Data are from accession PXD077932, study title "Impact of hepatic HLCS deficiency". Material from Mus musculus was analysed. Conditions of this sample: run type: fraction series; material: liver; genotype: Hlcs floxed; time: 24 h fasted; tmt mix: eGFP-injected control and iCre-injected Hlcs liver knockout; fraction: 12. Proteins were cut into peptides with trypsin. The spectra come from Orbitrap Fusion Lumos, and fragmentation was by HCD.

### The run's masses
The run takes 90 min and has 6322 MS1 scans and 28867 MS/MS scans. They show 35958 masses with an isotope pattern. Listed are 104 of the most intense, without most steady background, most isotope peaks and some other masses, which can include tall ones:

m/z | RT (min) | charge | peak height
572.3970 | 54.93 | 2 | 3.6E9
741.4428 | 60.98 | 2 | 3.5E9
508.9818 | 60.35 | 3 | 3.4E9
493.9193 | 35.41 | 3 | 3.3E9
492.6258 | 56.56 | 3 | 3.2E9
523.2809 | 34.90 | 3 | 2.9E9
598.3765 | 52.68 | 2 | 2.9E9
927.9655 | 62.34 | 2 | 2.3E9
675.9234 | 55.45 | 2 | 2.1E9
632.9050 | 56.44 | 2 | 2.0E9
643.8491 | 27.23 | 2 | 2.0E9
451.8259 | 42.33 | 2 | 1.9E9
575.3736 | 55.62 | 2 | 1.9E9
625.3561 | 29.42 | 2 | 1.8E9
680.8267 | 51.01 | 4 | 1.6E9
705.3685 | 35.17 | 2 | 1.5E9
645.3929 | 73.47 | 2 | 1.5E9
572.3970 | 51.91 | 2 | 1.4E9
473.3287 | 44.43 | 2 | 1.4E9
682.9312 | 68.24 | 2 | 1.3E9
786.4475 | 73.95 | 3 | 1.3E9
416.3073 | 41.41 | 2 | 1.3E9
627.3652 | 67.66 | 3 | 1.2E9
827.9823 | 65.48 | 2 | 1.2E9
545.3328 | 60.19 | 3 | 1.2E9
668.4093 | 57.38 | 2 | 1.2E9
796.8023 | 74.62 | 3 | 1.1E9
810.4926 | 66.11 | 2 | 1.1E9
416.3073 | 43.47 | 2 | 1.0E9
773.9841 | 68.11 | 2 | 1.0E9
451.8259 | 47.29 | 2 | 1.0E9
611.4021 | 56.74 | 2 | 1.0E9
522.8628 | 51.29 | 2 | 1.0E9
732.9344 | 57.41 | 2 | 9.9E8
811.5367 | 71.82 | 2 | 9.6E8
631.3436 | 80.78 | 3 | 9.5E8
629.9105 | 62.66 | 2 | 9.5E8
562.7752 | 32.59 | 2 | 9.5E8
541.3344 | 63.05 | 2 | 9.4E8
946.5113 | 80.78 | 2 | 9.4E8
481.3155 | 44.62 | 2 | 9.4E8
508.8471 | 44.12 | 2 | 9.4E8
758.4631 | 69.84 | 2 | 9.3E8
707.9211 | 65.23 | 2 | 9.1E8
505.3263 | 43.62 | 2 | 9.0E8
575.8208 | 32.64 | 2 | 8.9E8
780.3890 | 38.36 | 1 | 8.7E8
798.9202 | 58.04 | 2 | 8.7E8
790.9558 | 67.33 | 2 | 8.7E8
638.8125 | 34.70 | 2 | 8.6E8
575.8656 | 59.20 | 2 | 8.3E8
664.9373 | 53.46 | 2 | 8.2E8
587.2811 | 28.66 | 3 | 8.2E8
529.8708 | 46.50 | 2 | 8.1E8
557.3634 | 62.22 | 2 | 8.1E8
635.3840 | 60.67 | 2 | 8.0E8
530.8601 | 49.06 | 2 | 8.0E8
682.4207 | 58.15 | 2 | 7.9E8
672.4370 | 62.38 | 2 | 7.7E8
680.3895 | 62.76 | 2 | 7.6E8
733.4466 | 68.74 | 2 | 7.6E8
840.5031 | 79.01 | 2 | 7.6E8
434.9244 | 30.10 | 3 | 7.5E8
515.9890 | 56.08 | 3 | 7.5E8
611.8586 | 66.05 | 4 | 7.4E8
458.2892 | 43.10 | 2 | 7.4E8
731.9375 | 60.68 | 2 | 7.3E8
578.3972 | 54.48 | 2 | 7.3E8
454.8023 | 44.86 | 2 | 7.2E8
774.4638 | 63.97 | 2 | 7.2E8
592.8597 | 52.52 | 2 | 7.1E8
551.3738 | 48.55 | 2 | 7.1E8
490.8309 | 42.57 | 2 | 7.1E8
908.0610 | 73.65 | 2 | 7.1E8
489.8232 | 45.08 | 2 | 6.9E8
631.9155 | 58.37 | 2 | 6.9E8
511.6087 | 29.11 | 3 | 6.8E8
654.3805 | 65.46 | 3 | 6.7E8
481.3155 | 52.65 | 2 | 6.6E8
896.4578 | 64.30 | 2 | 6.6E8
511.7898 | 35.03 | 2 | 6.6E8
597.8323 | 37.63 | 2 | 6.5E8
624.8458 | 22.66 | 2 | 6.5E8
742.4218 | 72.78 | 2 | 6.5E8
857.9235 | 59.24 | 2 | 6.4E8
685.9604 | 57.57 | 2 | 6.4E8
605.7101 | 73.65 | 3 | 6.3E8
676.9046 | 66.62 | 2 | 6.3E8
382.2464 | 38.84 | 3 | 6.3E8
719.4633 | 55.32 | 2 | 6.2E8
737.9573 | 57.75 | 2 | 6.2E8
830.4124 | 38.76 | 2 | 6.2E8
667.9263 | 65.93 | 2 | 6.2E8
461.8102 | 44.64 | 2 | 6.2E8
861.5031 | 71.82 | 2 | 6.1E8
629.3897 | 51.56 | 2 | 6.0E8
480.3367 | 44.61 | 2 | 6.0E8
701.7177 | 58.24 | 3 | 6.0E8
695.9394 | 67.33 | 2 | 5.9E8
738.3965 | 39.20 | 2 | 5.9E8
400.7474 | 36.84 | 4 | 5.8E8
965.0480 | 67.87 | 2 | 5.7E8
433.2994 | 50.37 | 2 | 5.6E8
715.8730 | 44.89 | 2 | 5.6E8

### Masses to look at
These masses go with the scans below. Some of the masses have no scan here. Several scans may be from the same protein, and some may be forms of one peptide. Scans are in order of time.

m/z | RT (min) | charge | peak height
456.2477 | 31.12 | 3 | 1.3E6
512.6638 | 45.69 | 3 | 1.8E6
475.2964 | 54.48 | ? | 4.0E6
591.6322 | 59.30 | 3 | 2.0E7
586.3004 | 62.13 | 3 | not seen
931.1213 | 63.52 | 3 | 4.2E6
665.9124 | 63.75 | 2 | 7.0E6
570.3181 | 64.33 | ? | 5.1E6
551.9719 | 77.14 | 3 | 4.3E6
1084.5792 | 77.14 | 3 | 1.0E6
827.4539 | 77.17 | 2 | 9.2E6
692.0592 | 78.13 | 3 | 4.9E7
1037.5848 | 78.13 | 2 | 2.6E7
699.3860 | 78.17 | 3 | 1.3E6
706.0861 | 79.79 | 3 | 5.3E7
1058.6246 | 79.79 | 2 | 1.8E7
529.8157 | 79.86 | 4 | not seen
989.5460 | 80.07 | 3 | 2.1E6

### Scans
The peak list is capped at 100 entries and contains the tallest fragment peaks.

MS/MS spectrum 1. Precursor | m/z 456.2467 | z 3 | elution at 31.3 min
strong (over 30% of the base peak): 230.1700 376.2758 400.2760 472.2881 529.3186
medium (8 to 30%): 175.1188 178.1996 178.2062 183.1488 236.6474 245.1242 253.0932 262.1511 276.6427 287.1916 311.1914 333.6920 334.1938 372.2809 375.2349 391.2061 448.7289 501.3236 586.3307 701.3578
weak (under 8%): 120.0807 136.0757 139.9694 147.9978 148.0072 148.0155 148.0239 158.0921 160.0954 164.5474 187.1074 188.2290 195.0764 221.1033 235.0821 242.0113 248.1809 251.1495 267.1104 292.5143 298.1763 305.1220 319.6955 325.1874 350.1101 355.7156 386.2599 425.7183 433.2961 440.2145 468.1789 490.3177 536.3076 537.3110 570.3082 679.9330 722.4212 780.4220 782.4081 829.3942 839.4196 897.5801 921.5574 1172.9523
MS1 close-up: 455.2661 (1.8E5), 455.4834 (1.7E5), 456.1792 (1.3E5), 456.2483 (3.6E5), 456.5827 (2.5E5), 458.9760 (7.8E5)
Possible identities:
  [+229.1629]-GIEHDNPISR (firm)
Protein: Transformation/transcription domain-associated protein (Trrap, Q80YV3)
What each peak is: 529.32: b3; 472.29: y4; 230.17: cleaved tag; 400.28: b2; 501.32: a3; 175.12: y1; 287.19: b1; 586.33: y5; 372.28: a2; 391.21: b5²⁺; 701.36: y6; 333.69: b4²⁺; 245.12: y2-NH3; 262.15: y2; 375.23: y3; 253.09: internal HD; 236.65: y4²⁺; 325.19: internal NPI; 440.21: internal DNPI; 158.09: y1-NH3; 267.11: internal EH; 298.18: internal PIS

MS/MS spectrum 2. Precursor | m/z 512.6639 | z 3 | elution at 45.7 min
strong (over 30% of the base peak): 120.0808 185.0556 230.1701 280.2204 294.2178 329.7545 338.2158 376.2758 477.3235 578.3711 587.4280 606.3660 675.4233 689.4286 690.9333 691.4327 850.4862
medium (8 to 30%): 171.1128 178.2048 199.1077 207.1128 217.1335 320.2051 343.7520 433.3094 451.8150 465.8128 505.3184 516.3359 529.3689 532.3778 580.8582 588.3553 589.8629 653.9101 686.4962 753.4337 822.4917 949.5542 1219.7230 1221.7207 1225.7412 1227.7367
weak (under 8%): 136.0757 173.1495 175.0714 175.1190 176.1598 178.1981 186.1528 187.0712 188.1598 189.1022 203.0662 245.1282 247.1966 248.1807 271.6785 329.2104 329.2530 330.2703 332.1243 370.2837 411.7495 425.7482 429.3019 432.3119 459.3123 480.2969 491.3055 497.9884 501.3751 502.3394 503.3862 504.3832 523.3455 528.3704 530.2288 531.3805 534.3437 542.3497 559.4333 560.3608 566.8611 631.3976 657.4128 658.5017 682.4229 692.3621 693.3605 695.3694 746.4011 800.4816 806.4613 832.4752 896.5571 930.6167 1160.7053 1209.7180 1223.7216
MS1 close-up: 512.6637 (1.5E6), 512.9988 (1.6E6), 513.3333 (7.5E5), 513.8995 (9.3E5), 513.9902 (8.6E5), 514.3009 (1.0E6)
Possible identities:
  [+229.1629]-K[+229.1629]VPFTEK[+229.1629] (firm)
Protein: X-ray repair cross-complementing protein 6 (Xrcc6, P23475)
What each peak is: 850.49: y5; 230.17: cleaved tag; 376.28: y1; 294.22: b1²⁺; 606.37: y3; 120.08: F immonium; 587.43: b1; 343.75: b2²⁺; 588.36: y3-H2O; 753.43: y4; 949.55: y6; 505.32: y2; 686.50: b2; 465.81: b4²⁺; 580.86: b6²⁺; 516.34: b5²⁺; 658.50: a2; 559.43: a1; 832.48: y5-H2O; 930.62: b4; 1160.71: b6; 425.75: y5²⁺

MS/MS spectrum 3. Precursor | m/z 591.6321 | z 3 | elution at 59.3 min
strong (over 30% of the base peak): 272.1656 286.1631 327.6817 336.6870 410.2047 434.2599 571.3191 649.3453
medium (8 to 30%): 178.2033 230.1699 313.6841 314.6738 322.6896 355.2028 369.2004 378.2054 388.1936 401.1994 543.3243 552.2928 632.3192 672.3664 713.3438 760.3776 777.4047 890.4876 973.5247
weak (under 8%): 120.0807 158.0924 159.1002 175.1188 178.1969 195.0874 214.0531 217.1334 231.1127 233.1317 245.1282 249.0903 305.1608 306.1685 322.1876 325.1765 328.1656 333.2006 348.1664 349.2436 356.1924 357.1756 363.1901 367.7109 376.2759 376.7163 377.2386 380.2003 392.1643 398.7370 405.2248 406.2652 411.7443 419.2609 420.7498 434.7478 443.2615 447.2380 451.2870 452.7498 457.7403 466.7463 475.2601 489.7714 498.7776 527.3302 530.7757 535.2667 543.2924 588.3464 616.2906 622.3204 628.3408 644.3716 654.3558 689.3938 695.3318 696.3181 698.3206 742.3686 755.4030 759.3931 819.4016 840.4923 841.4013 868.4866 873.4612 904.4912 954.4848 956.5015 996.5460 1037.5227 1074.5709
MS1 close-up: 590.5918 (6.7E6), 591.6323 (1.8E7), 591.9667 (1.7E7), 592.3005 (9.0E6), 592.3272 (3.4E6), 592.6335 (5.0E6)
Possible identities:
  [+229.1629]-FGHTM[+15.9949]LQPFM[+15.9949]FR (firm)
Protein: Eosinophil peroxidase (Epx, P49290)
What each peak is: 649.35: y5-CH4SO; 327.68: b4-H2O²⁺; 434.26: b2; 336.69: b4²⁺; 571.32: b3; 410.20: b5²⁺; 286.16: b3²⁺; 713.34: y5; 401.20: b5-H2O²⁺; 890.49: y7-CH4SO; 543.32: a3; 777.40: y6-CH4SO; 552.29: y4-CH4SO; 672.37: b4; 230.17: cleaved tag; 175.12: y1; 755.40: b5-CH4SO; 217.13: internal PF-CO; 377.24: b1; 349.24: a1; 120.08: F immonium; 322.19: y2; 245.13: internal PF; 405.22: y3-CH4SO; 654.36: b4-H2O; 616.29: y4; 466.75: b6²⁺; 644.37: a4; 305.16: y2-NH3; 841.40: y6; 530.78: b7²⁺; 819.40: b5; 249.09: internal TM[+15.9949]; 392.16: internal PFM[+15.9949]; 406.27: a2; 158.09: y1-NH3; 954.48: y7; 696.32: y5-NH3; 195.09: internal GH; 868.49: b6-CH4SO; 996.55: b7-CH4SO; 325.18: y5-CH4SO²⁺; 357.18: y5²⁺; 1037.52: y8-CH4SO; 457.74: b6-H2O²⁺

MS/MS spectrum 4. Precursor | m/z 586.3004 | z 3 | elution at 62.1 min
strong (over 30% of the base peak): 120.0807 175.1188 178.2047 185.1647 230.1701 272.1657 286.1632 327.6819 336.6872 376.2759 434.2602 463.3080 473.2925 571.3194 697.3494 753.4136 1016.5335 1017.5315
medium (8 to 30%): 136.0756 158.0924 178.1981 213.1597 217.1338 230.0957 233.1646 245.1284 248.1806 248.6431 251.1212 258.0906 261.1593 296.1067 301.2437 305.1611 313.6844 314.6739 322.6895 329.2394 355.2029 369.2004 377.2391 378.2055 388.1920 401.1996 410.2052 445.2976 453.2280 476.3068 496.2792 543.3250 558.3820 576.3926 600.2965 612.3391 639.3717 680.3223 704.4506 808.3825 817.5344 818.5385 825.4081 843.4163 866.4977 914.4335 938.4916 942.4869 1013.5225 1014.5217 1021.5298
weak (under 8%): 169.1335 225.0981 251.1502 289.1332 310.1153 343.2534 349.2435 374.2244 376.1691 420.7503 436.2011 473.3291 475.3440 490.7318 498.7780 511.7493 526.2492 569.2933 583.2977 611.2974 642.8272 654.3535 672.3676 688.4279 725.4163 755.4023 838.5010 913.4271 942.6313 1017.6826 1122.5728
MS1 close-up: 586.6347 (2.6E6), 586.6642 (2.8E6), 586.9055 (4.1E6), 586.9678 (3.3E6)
Relative to scan 3, this peptide measures about 16.00 Da lighter. The peaks in common include scan 3's b1, b2, b3, b3²⁺, b4, b4²⁺, b5²⁺ and y1. Moved by the same mass: scan 3's y4 to 600.30, y5 to 697.35, y6 to 825.41, y7 to 938.49.
Possible identities:
  [+229.1629]-FGHTM[+15.9949]LQPFMFR (firm)
Protein: Eosinophil peroxidase (Epx, P49290)
What each peak is: 697.35: y5; 230.17: cleaved tag; 327.68: b4-H2O²⁺; 120.08: F immonium; 175.12: y1; 336.69: b4²⁺; 434.26: b2; 286.16: b3²⁺; 571.32: b3; 543.33: a3; 401.20: b5-H2O²⁺; 808.38: y6-NH3; 938.49: y7; 410.21: b5²⁺; 600.30: y4; 680.32: y5-NH3; 158.09: y1-NH3; 825.41: y6; 305.16: y2-NH3; 1021.53: y8-CH4SO; 377.24: b1; 453.23: y3; 755.40: b5-CH4SO; 349.24: a1; 1122.57: y9-CH4SO; 436.20: y3-NH3; 672.37: b4; 654.35: b4-H2O; 376.17: internal PFM

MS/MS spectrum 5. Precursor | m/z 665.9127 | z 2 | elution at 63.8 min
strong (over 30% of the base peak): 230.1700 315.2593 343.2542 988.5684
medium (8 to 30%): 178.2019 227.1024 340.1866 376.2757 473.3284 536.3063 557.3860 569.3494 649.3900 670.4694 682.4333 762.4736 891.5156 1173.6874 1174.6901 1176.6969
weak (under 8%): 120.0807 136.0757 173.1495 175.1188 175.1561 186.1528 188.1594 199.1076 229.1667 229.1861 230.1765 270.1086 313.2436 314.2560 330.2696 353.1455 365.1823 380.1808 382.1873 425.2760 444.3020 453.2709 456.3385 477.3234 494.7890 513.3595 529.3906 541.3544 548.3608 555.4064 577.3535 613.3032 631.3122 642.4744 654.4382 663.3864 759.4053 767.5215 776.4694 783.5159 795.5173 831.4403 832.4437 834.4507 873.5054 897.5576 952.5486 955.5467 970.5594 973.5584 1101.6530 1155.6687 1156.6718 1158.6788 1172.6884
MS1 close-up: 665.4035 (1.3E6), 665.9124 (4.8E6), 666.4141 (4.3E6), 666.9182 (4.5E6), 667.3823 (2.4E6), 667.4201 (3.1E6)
Possible identities:
  [+229.1629]-LPELLC[+57.0215]K[+229.1629] (firm)
Protein: Acetyl-CoA carboxylase 2 (Acacb, E9Q4Z2)
What each peak is: 988.57: y6; 230.17: cleaved tag; 343.25: b1; 315.26: a1; 536.31: y2; 649.39: y3; 376.28: y1; 762.47: y4; 340.19: internal PEL; 891.52: y5; 569.35: b3; 227.10: internal PE; 682.43: b4; 795.52: b5; 494.79: y6²⁺; 199.11: internal PE-CO; 654.44: a4; 453.27: internal PELL; 970.56: y6-H2O; 873.51: y5-H2O; 767.52: a5; 955.55: b6; 541.35: a3; 613.30: internal PELLC[+57.0215]

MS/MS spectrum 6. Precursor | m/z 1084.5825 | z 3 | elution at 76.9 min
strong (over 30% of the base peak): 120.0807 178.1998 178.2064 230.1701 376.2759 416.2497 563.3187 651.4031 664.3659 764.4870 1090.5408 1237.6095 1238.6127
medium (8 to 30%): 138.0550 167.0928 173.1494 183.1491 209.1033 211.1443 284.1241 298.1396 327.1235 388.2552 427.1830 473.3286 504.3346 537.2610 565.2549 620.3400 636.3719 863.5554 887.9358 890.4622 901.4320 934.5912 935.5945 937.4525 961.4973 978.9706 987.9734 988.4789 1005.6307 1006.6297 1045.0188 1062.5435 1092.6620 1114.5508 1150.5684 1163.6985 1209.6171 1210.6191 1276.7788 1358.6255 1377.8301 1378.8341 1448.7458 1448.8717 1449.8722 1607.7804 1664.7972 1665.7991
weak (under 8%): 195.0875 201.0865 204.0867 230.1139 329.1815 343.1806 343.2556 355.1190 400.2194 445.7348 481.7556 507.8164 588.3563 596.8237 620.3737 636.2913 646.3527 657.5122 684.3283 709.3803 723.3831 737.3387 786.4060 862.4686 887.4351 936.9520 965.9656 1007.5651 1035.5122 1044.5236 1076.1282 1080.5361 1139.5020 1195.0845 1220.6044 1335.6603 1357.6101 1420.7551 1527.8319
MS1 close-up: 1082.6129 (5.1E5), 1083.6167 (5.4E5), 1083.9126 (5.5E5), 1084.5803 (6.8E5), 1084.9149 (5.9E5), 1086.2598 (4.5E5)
Possible identities:
  [+229.1629]-WFTPEAEFPLC[+57.0215]GHATLASAAVLFQK[+229.1629] isolated at M+2 (firm)
Protein: Phenazine biosynthesis-like domain-containing protein 2 (Pbld2, Q9CXN7)
What each peak is: 230.17: cleaved tag; 664.37: b3; 1090.54: b7; 1238.61: b8 isotope; 1237.61: b8; 376.28: y1; 764.49: y4; 651.40: y3; 416.25: b1; 563.32: b2; 120.08: F immonium; 504.33: y2; 1163.70: y9; 1092.66: y8; 961.50: b6; 890.46: b5; 1378.83: y11 isotope; 937.45: b14²⁺ isotope; 863.56: y5; 935.59: y6 isotope; 1449.87: y12 isotope; 934.59: y6; 901.43: b13²⁺; 1665.80: b12 isotope; 1377.83: y11; 1448.87: y12; 183.15: internal PL-CO; 1276.78: y10; 209.10: internal HA; 427.18: internal PEAE; 1210.62: a8 isotope; 636.37: a3; 1062.54: a7; 565.25: internal PLC[+57.0215]GH; 388.26: a1; 1006.63: y7 isotope; 298.14: internal PEA; 1005.63: y7; 167.09: internal GH-CO; 211.14: internal PL; 1664.80: b12; 1607.78: b11; 1209.62: a8; 355.12: internal C[+57.0215]GH; 201.09: internal EA; 230.11: internal ASA; 646.35: b3-H2O; 195.09: internal GH; 862.47: a5; 936.95: b14²⁺; 636.29: internal PLC[+57.0215]GHA; 329.18: internal SAAV

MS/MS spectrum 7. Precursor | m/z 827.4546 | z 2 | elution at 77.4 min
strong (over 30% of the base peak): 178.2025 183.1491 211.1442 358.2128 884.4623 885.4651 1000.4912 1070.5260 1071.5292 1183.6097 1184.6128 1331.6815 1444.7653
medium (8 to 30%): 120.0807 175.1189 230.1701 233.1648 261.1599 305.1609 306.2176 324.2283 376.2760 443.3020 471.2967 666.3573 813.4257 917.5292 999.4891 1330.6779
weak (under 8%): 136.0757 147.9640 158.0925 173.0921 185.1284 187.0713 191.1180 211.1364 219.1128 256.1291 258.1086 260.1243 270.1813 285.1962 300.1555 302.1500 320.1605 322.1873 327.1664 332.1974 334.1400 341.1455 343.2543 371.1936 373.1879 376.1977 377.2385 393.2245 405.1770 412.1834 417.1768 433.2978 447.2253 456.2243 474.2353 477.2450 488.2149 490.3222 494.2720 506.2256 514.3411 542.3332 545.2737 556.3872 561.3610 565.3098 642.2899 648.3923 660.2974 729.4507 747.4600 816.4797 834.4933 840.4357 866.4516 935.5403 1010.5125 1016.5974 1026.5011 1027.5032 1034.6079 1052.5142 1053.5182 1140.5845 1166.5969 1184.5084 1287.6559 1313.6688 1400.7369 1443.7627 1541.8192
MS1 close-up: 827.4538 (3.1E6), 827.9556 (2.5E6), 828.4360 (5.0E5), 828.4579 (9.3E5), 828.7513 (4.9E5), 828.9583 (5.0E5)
Possible identities:
  LPIFIADAFTATAFR (firm)
Protein: Phenazine biosynthesis-like domain-containing protein 2 (Pbld2, Q9CXN7) (or a close relative)
What each peak is: 211.14: b2; 183.15: a2; 885.47: y8 isotope; 884.46: y8; 1070.53: y10; 358.21: internal PIF; 1000.49: y9 isotope; 1183.61: y11; 999.49: y9; 1330.68: y12; 120.08: F immonium; 175.12: y1; 471.30: b4; 233.16: internal IF-CO; 324.23: b3; 443.30: a4; 813.43: y7; 261.16: internal IF; 666.36: y6; 305.16: y2-NH3; 306.22: b3-H2O; 565.31: y5; 173.09: internal TA; 258.11: internal ADA; 494.27: y4; 1443.76: y13; 300.16: internal IAD; 302.15: internal AFT-H2O; 158.09: y1-NH3; 219.11: internal AF; 322.19: y2; 191.12: internal AF-CO; 405.18: internal ADAF; 376.20: y3-NH3; 393.22: y3; 334.14: internal DAF; 320.16: internal AFT; 447.23: internal FIAD; 1052.51: y10-H2O; 477.25: y4-NH3; 332.20: internal FIA; 542.33: internal PIFIA; 187.07: internal AD; 866.45: y8-H2O; 185.13: internal IA; 371.19: internal IADA

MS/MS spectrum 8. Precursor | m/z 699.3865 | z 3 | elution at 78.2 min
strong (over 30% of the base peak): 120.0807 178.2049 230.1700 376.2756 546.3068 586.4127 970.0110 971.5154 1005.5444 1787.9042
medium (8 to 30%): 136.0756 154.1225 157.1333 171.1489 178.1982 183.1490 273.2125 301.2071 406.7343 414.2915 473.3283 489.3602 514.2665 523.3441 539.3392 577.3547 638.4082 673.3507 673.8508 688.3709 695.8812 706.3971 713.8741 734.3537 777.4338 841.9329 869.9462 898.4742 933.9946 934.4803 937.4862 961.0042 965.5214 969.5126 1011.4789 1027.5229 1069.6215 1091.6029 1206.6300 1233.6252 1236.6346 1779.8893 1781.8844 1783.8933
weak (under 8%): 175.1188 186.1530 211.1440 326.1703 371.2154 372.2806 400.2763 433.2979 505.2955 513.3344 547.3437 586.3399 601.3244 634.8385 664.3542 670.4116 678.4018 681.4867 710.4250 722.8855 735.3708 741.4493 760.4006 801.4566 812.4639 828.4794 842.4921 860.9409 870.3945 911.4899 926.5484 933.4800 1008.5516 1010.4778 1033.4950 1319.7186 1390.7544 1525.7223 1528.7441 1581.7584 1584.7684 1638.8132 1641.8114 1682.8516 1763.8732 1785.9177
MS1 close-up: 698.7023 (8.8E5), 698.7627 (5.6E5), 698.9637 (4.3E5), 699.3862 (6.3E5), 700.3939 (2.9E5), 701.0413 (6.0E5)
Possible identities:
  [+229.1629]-ALYEALDLQSAFFK[+229.1629], carrying a sodium ion in place of a proton (+21.982 Da) at an undetermined site (good)
Protein: Farnesyl pyrophosphate synthase (Fdps, Q920E5)
What each peak is: 376.28: y1; 230.17: cleaved tag; 120.08: F immonium; 301.21: b1; 523.34: y2; 898.47: y13²⁺; 706.40: b4; 695.88: y10²⁺; 414.29: b2; 577.35: b3; 136.08: Y immonium; 1069.62: y7; 777.43: b5; 1206.63: y8; 273.21: a1; 841.93: y12²⁺; 1027.52: b7; 760.40: y11²⁺; 678.40: a4; 670.41: y3; 1319.72: y9; 741.45: y4; 828.48: y5; 1682.85: y12; 1390.75: y10

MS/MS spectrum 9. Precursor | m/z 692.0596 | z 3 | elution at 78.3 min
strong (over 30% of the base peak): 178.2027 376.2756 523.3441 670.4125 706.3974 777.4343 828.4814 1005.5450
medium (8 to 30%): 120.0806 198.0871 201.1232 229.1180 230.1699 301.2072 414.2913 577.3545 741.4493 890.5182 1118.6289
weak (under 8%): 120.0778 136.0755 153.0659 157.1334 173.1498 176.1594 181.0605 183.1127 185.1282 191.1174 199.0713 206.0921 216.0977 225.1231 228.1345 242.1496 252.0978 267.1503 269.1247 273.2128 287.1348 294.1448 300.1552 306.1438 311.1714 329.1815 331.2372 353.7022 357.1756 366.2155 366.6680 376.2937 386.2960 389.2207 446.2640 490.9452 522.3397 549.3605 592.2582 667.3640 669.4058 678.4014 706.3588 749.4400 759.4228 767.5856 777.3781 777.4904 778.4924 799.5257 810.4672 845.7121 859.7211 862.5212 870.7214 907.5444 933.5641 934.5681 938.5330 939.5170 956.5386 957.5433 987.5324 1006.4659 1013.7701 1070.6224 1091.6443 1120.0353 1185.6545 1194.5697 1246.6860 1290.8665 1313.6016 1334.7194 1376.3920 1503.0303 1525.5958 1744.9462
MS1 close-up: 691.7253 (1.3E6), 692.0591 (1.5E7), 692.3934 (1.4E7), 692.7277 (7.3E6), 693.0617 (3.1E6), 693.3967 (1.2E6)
Relative to scan 8, the neutral mass is about 21.98 Da lighter. Shared peaks include scan 8's b3, b4, b5, y1, y2, y3, y4 and y5. Shifted by that mass: scan 8's b7 to 1005.55.
Possible identities:
  [+229.1629]-ALYEALDLQSAFFK[+229.1629] (firm)
Protein: Farnesyl pyrophosphate synthase (Fdps, Q920E5)
What each peak is: 1005.55: b7; 777.43: b5; 706.40: b4; 523.34: y2; 670.41: y3; 376.28: y1; 828.48: y5; 577.35: b3; 414.29: b2; 230.17: cleaved tag; 741.45: y4; 890.52: b6; 301.21: b1; 120.08: F immonium; 229.12: internal LD; 201.12: internal LD-CO; 1118.63: b8; 198.09: internal QS-H2O; 678.40: a4; 300.16: internal ALD; 939.52: y6-NH3; 957.54: y6 isotope; 956.54: y6; 242.15: internal LQ; 749.44: a5; 549.36: a3; 216.10: internal QS; 136.08: Y immonium; 157.13: internal AL-CO; 386.30: a2; 311.17: internal LQS-H2O; 759.42: b5-H2O; 185.13: internal AL; 273.21: a1; 269.12: internal QSA-H2O; 987.53: b7-H2O; 862.52: a6; 1246.69: b9; 357.18: internal DLQ; 306.14: internal SAF; 938.53: y6-H2O; 810.47: y5-H2O; 329.18: internal LQS; 287.13: internal QSA

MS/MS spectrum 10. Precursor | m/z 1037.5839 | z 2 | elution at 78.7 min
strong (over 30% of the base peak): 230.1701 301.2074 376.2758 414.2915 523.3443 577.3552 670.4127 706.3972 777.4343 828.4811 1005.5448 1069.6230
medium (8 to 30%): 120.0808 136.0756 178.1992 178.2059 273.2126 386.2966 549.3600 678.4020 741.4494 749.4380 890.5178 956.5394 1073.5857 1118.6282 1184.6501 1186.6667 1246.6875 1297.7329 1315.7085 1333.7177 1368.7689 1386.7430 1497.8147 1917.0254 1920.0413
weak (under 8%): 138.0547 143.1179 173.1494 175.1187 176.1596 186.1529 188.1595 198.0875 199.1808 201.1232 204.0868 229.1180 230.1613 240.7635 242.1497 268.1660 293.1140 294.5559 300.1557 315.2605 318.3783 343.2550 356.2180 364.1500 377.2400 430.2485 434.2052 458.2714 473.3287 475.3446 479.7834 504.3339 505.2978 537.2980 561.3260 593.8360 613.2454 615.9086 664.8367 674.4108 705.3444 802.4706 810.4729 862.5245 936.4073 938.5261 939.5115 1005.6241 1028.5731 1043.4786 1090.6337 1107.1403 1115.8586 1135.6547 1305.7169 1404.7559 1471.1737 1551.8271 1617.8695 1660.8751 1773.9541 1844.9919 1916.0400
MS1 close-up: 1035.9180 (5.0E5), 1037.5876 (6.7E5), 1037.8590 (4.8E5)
The same neutral mass as scan 9, at another charge and at about the same time. The peaks in common include scan 9's b8, b9, y1, y2, y3, y4, y5 and y6.
Possible identities:
  [+229.1629]-ALYEALDLQSAFFK[+229.1629] (firm)
Protein: Farnesyl pyrophosphate synthase (Fdps, Q920E5)
What each peak is: 230.17: cleaved tag; 1005.54: b7; 706.40: b4; 376.28: y1; 301.21: b1; 414.29: b2; 777.43: b5; 828.48: y5; 523.34: y2; 670.41: y3; 1069.62: y7; 577.36: b3; 1118.63: b8; 273.21: a1; 890.52: b6; 386.30: a2; 1184.65: y8; 1297.73: y9; 741.45: y4; 1246.69: b9; 678.40: a4; 1368.77: y10; 956.54: y6; 120.08: F immonium; 1497.81: y11; 549.36: a3; 1315.71: b10-H2O; 1333.72: b10; 1386.74: b11-H2O; 136.08: Y immonium; 749.44: a5; 300.16: internal ALD; 1090.63: a8; 939.51: y6-NH3; 1551.83: b12; 1773.95: y13; 1660.88: y12; 862.52: a6; 1404.76: b11; 364.15: internal YEA; 938.53: y6-H2O; 242.15: internal LQ; 201.12: internal LD-CO; 1305.72: a10; 1028.57: precursor-H2O²⁺; 229.12: internal LD; 293.11: internal YE; 810.47: y5-H2O; 434.21: internal QSAF

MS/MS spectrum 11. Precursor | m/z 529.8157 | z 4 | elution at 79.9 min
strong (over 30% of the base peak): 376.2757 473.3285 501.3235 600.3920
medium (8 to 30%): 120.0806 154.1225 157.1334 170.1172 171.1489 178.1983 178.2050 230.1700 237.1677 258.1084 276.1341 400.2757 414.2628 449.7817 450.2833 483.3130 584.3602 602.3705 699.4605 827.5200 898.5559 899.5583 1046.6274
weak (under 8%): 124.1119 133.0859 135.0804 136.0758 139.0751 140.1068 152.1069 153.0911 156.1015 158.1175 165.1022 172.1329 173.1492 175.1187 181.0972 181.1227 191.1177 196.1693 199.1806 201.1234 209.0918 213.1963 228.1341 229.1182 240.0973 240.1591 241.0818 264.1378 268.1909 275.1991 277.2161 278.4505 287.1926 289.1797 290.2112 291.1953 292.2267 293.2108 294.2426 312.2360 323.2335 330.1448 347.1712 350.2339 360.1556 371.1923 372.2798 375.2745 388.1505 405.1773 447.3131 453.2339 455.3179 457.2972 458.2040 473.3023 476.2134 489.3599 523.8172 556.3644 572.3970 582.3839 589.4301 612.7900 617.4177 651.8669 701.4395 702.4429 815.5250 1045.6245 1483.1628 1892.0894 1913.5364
Possible identities:
  [+229.1629]-GLTVVQAFQELVEPK[+229.1629] (firm)
Protein: Farnesyl pyrophosphate synthase (Fdps, Q920E5)
What each peak is: 473.33: y2; 600.39: b4; 376.28: y1; 501.32: b3; 120.08: F immonium; 699.46: b5; 898.56: b7; 237.17: y2²⁺; 230.17: cleaved tag; 827.52: b6; 584.36: y3-H2O; 258.11: internal QE; 483.31: b3-H2O; 276.13: internal FQ; 400.28: b2; 602.37: y3; 347.17: internal QAF; 572.40: a4; 405.18: internal FQE; 701.44: y4; 1045.62: b8; 582.38: b4-H2O; 372.28: a2; 228.13: internal VQ; 476.21: internal AFQE; 287.19: b1; 371.19: internal QEL; 240.10: internal QE-H2O; 201.12: internal TV; 455.32: y2-H2O; 229.12: internal VE

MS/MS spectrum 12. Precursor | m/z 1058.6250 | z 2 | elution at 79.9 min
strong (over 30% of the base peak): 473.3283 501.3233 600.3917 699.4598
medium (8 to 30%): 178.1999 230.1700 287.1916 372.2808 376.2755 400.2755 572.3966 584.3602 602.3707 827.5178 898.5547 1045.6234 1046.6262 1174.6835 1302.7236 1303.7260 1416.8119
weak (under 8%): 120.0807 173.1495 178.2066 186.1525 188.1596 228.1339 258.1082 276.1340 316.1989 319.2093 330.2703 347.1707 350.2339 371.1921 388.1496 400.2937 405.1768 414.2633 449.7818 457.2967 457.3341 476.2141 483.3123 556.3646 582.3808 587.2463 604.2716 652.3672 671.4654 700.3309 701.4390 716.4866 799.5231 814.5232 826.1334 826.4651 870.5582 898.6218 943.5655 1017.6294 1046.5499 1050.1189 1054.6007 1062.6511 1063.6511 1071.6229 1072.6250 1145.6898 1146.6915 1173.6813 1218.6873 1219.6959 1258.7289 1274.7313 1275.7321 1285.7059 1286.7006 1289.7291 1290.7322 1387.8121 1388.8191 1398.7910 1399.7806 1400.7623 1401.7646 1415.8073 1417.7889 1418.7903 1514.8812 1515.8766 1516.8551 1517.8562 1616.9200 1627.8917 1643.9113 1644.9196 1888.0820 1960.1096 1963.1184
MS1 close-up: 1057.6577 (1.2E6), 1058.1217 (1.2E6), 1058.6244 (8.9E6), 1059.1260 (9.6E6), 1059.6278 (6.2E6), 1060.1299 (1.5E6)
The same neutral mass as scan 11, in a different charge state and at about the same time. Shared peaks include that scan's b5, b6, b7, b8, y1, y2, y3 and y4.
Possible identities:
  [+229.1629]-GLTVVQAFQELVEPK[+229.1629] (firm)
Protein: Farnesyl pyrophosphate synthase (Fdps, Q920E5)
What each peak is: 473.33: y2; 600.39: b4; 501.32: b3; 699.46: b5; 827.52: b6; 230.17: cleaved tag; 898.55: b7; 1303.73: b10 isotope; 400.28: b2; 1302.72: b10; 602.37: y3; 376.28: y1; 1046.63: b8 isotope; 572.40: a4; 584.36: y3-H2O; 287.19: b1; 1045.62: b8; 372.28: a2; 814.52: y5; 701.44: y4; 1173.68: b9; 1415.81: b11; 582.38: b4-H2O; 799.52: a6; 671.47: a5; 1290.73: y9 isotope; 943.57: y6; 1219.70: y8 isotope; 1514.88: b12; 258.11: internal QE; 483.31: b3-H2O; 120.08: F immonium; 1418.79: y10 isotope; 476.21: internal AFQE; 405.18: internal FQE; 1017.63: a8; 1218.69: y8; 1072.63: y7 isotope; 870.56: a7; 1289.73: y9; 1050.12: precursor-NH3²⁺; 1071.62: y7; 276.13: internal FQ; 228.13: internal VQ; 1417.79: y10; 347.17: internal QAF; 371.19: internal QEL; 1401.76: y10-NH3 isotope; 1400.76: y10-NH3; 1399.78: y10-H2O; 1388.82: a11 isotope; 1643.91: b13; 1146.69: a9 isotope; 1516.86: y11; 1387.81: a11; 1285.71: b10-NH3; 1145.69: a9; 1054.60: y7-NH3; 1398.79: b11-NH3; 1274.73: a10

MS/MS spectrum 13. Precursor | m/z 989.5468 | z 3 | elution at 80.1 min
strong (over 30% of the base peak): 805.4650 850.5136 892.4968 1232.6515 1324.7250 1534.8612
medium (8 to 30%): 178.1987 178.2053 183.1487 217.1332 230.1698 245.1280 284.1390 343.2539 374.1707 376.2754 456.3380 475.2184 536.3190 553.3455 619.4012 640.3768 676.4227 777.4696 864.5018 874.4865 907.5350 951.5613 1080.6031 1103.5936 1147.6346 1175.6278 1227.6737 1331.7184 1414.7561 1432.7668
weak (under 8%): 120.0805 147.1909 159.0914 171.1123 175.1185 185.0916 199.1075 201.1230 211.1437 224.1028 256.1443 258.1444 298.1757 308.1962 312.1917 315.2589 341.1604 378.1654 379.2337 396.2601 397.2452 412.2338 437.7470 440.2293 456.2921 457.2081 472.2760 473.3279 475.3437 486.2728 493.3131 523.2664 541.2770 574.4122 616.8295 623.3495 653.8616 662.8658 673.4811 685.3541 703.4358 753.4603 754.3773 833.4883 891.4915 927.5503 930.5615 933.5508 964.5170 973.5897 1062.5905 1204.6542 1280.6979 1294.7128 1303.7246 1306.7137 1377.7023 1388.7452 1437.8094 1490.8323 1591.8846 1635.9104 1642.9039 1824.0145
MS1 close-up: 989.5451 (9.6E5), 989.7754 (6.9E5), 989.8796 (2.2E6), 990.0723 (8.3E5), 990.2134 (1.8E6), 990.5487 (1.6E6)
Possible identities:
  [+229.1629]-LLYGESPWGVTPIPFETPLSPPIAR (firm)
Protein: Acetyl-CoA carboxylase 2 (Acacb, E9Q4Z2)
What each peak is: 1324.73: y12; 892.50: b6; 850.51: y8; 1534.86: y14; 805.47: b5; 1232.65: b9; 951.56: y9; 874.49: b6-H2O; 553.35: y5; 230.17: cleaved tag; 456.34: b2; 619.40: b3; 1331.72: b10; 1080.60: y10; 536.32: y5-NH3; 1175.63: b8; 676.42: b4; 217.13: internal PF-CO; 183.15: internal PI-CO; 343.25: b1; 1432.77: b11; 374.17: internal PFE; 864.50: a6; 245.13: internal PF; 1147.63: a8; 640.38: y6; 1227.67: y11; 284.14: internal PW; 777.47: a5; 475.22: internal PFET; 1414.76: b11-H2O; 175.12: y1; 1635.91: y15; 256.14: internal PW-CO; 120.08: F immonium; 211.14: internal PI; 1303.72: a10; 341.16: internal PWG; 201.12: internal VT; 1437.81: y13; 1204.65: a9; 753.46: y7; 1306.71: y12-H2O; 258.14: internal GVT; 1062.59: y10-H2O; 159.09: W immonium; 456.29: y4; 379.23: internal PPIA; 833.49: y8-NH3; 315.26: a1; 685.35: internal PIPFET; 312.19: internal TPI; 171.11: internal TP-CO; 440.23: internal PWGV; 541.28: internal PWGVT; 199.11: internal TP; 308.20: internal PIP; 662.87: y12²⁺; 653.86: y12-H2O²⁺; 298.18: internal VTP; 933.55: y9-H2O; 378.17: internal FET; 1642.90: b13; 623.35: y6-NH3; 185.09: internal SP

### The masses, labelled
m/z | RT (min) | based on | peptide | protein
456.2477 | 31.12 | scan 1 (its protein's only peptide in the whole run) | [+229.1629]-GIEHDNPISR | Trrap (rests on one peptide)
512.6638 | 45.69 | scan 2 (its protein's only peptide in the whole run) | [+229.1629]-K[+229.1629]VPFTEK[+229.1629] | Xrcc6 (rests on one peptide)
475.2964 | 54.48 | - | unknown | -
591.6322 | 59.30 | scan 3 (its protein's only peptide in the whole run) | [+229.1629]-FGHTM[+15.9949]LQPFM[+15.9949]FR | Epx (rests on one peptide)
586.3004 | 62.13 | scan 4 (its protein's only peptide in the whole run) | [+229.1629]-FGHTM[+15.9949]LQPFMFR | Epx (rests on one peptide)
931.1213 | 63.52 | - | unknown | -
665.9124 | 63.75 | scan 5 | [+229.1629]-LPELLC[+57.0215]K[+229.1629] | Acacb
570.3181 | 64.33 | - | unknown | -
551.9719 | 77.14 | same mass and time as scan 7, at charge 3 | LPIFIADAFTATAFR | Pbld2 (or a close relative)
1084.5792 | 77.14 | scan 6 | [+229.1629]-WFTPEAEFPLC[+57.0215]GHATLASAAVLFQK[+229.1629] isolated at M+2 | Pbld2
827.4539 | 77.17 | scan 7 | LPIFIADAFTATAFR | Pbld2 (or a close relative)
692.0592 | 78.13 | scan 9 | [+229.1629]-ALYEALDLQSAFFK[+229.1629] | Fdps
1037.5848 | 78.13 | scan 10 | [+229.1629]-ALYEALDLQSAFFK[+229.1629] | Fdps
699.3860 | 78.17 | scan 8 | [+229.1629]-ALYEALDLQSAFFK[+229.1629] + a sodium ion in place of a proton (+21.982 Da) (site open) | Fdps
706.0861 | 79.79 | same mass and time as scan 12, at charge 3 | [+229.1629]-GLTVVQAFQELVEPK[+229.1629] | Fdps
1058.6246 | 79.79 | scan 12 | [+229.1629]-GLTVVQAFQELVEPK[+229.1629] | Fdps
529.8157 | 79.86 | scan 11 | [+229.1629]-GLTVVQAFQELVEPK[+229.1629] | Fdps
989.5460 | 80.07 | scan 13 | [+229.1629]-LLYGESPWGVTPIPFETPLSPPIAR | Acacb

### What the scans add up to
- Scans 5 and 13: 2 peptides of Acetyl-CoA carboxylase 2 (Acacb, E9Q4Z2). These scans cover residues 350-356 and 611-635 of its 2448 residues.
- Scans 6 and 7: 2 peptides of Phenazine biosynthesis-like domain-containing protein 2 (Pbld2, Q9CXN7). These scans cover residues 3-17 and 69-93 of its 288 residues. 1 of the peptides could also come from a close relative.
- Scans 8, 9, 10, 11 and 12: 2 peptides of Farnesyl pyrophosphate synthase (Fdps, Q920E5). These scans cover residues 61-75 and 303-316 of its 353 residues.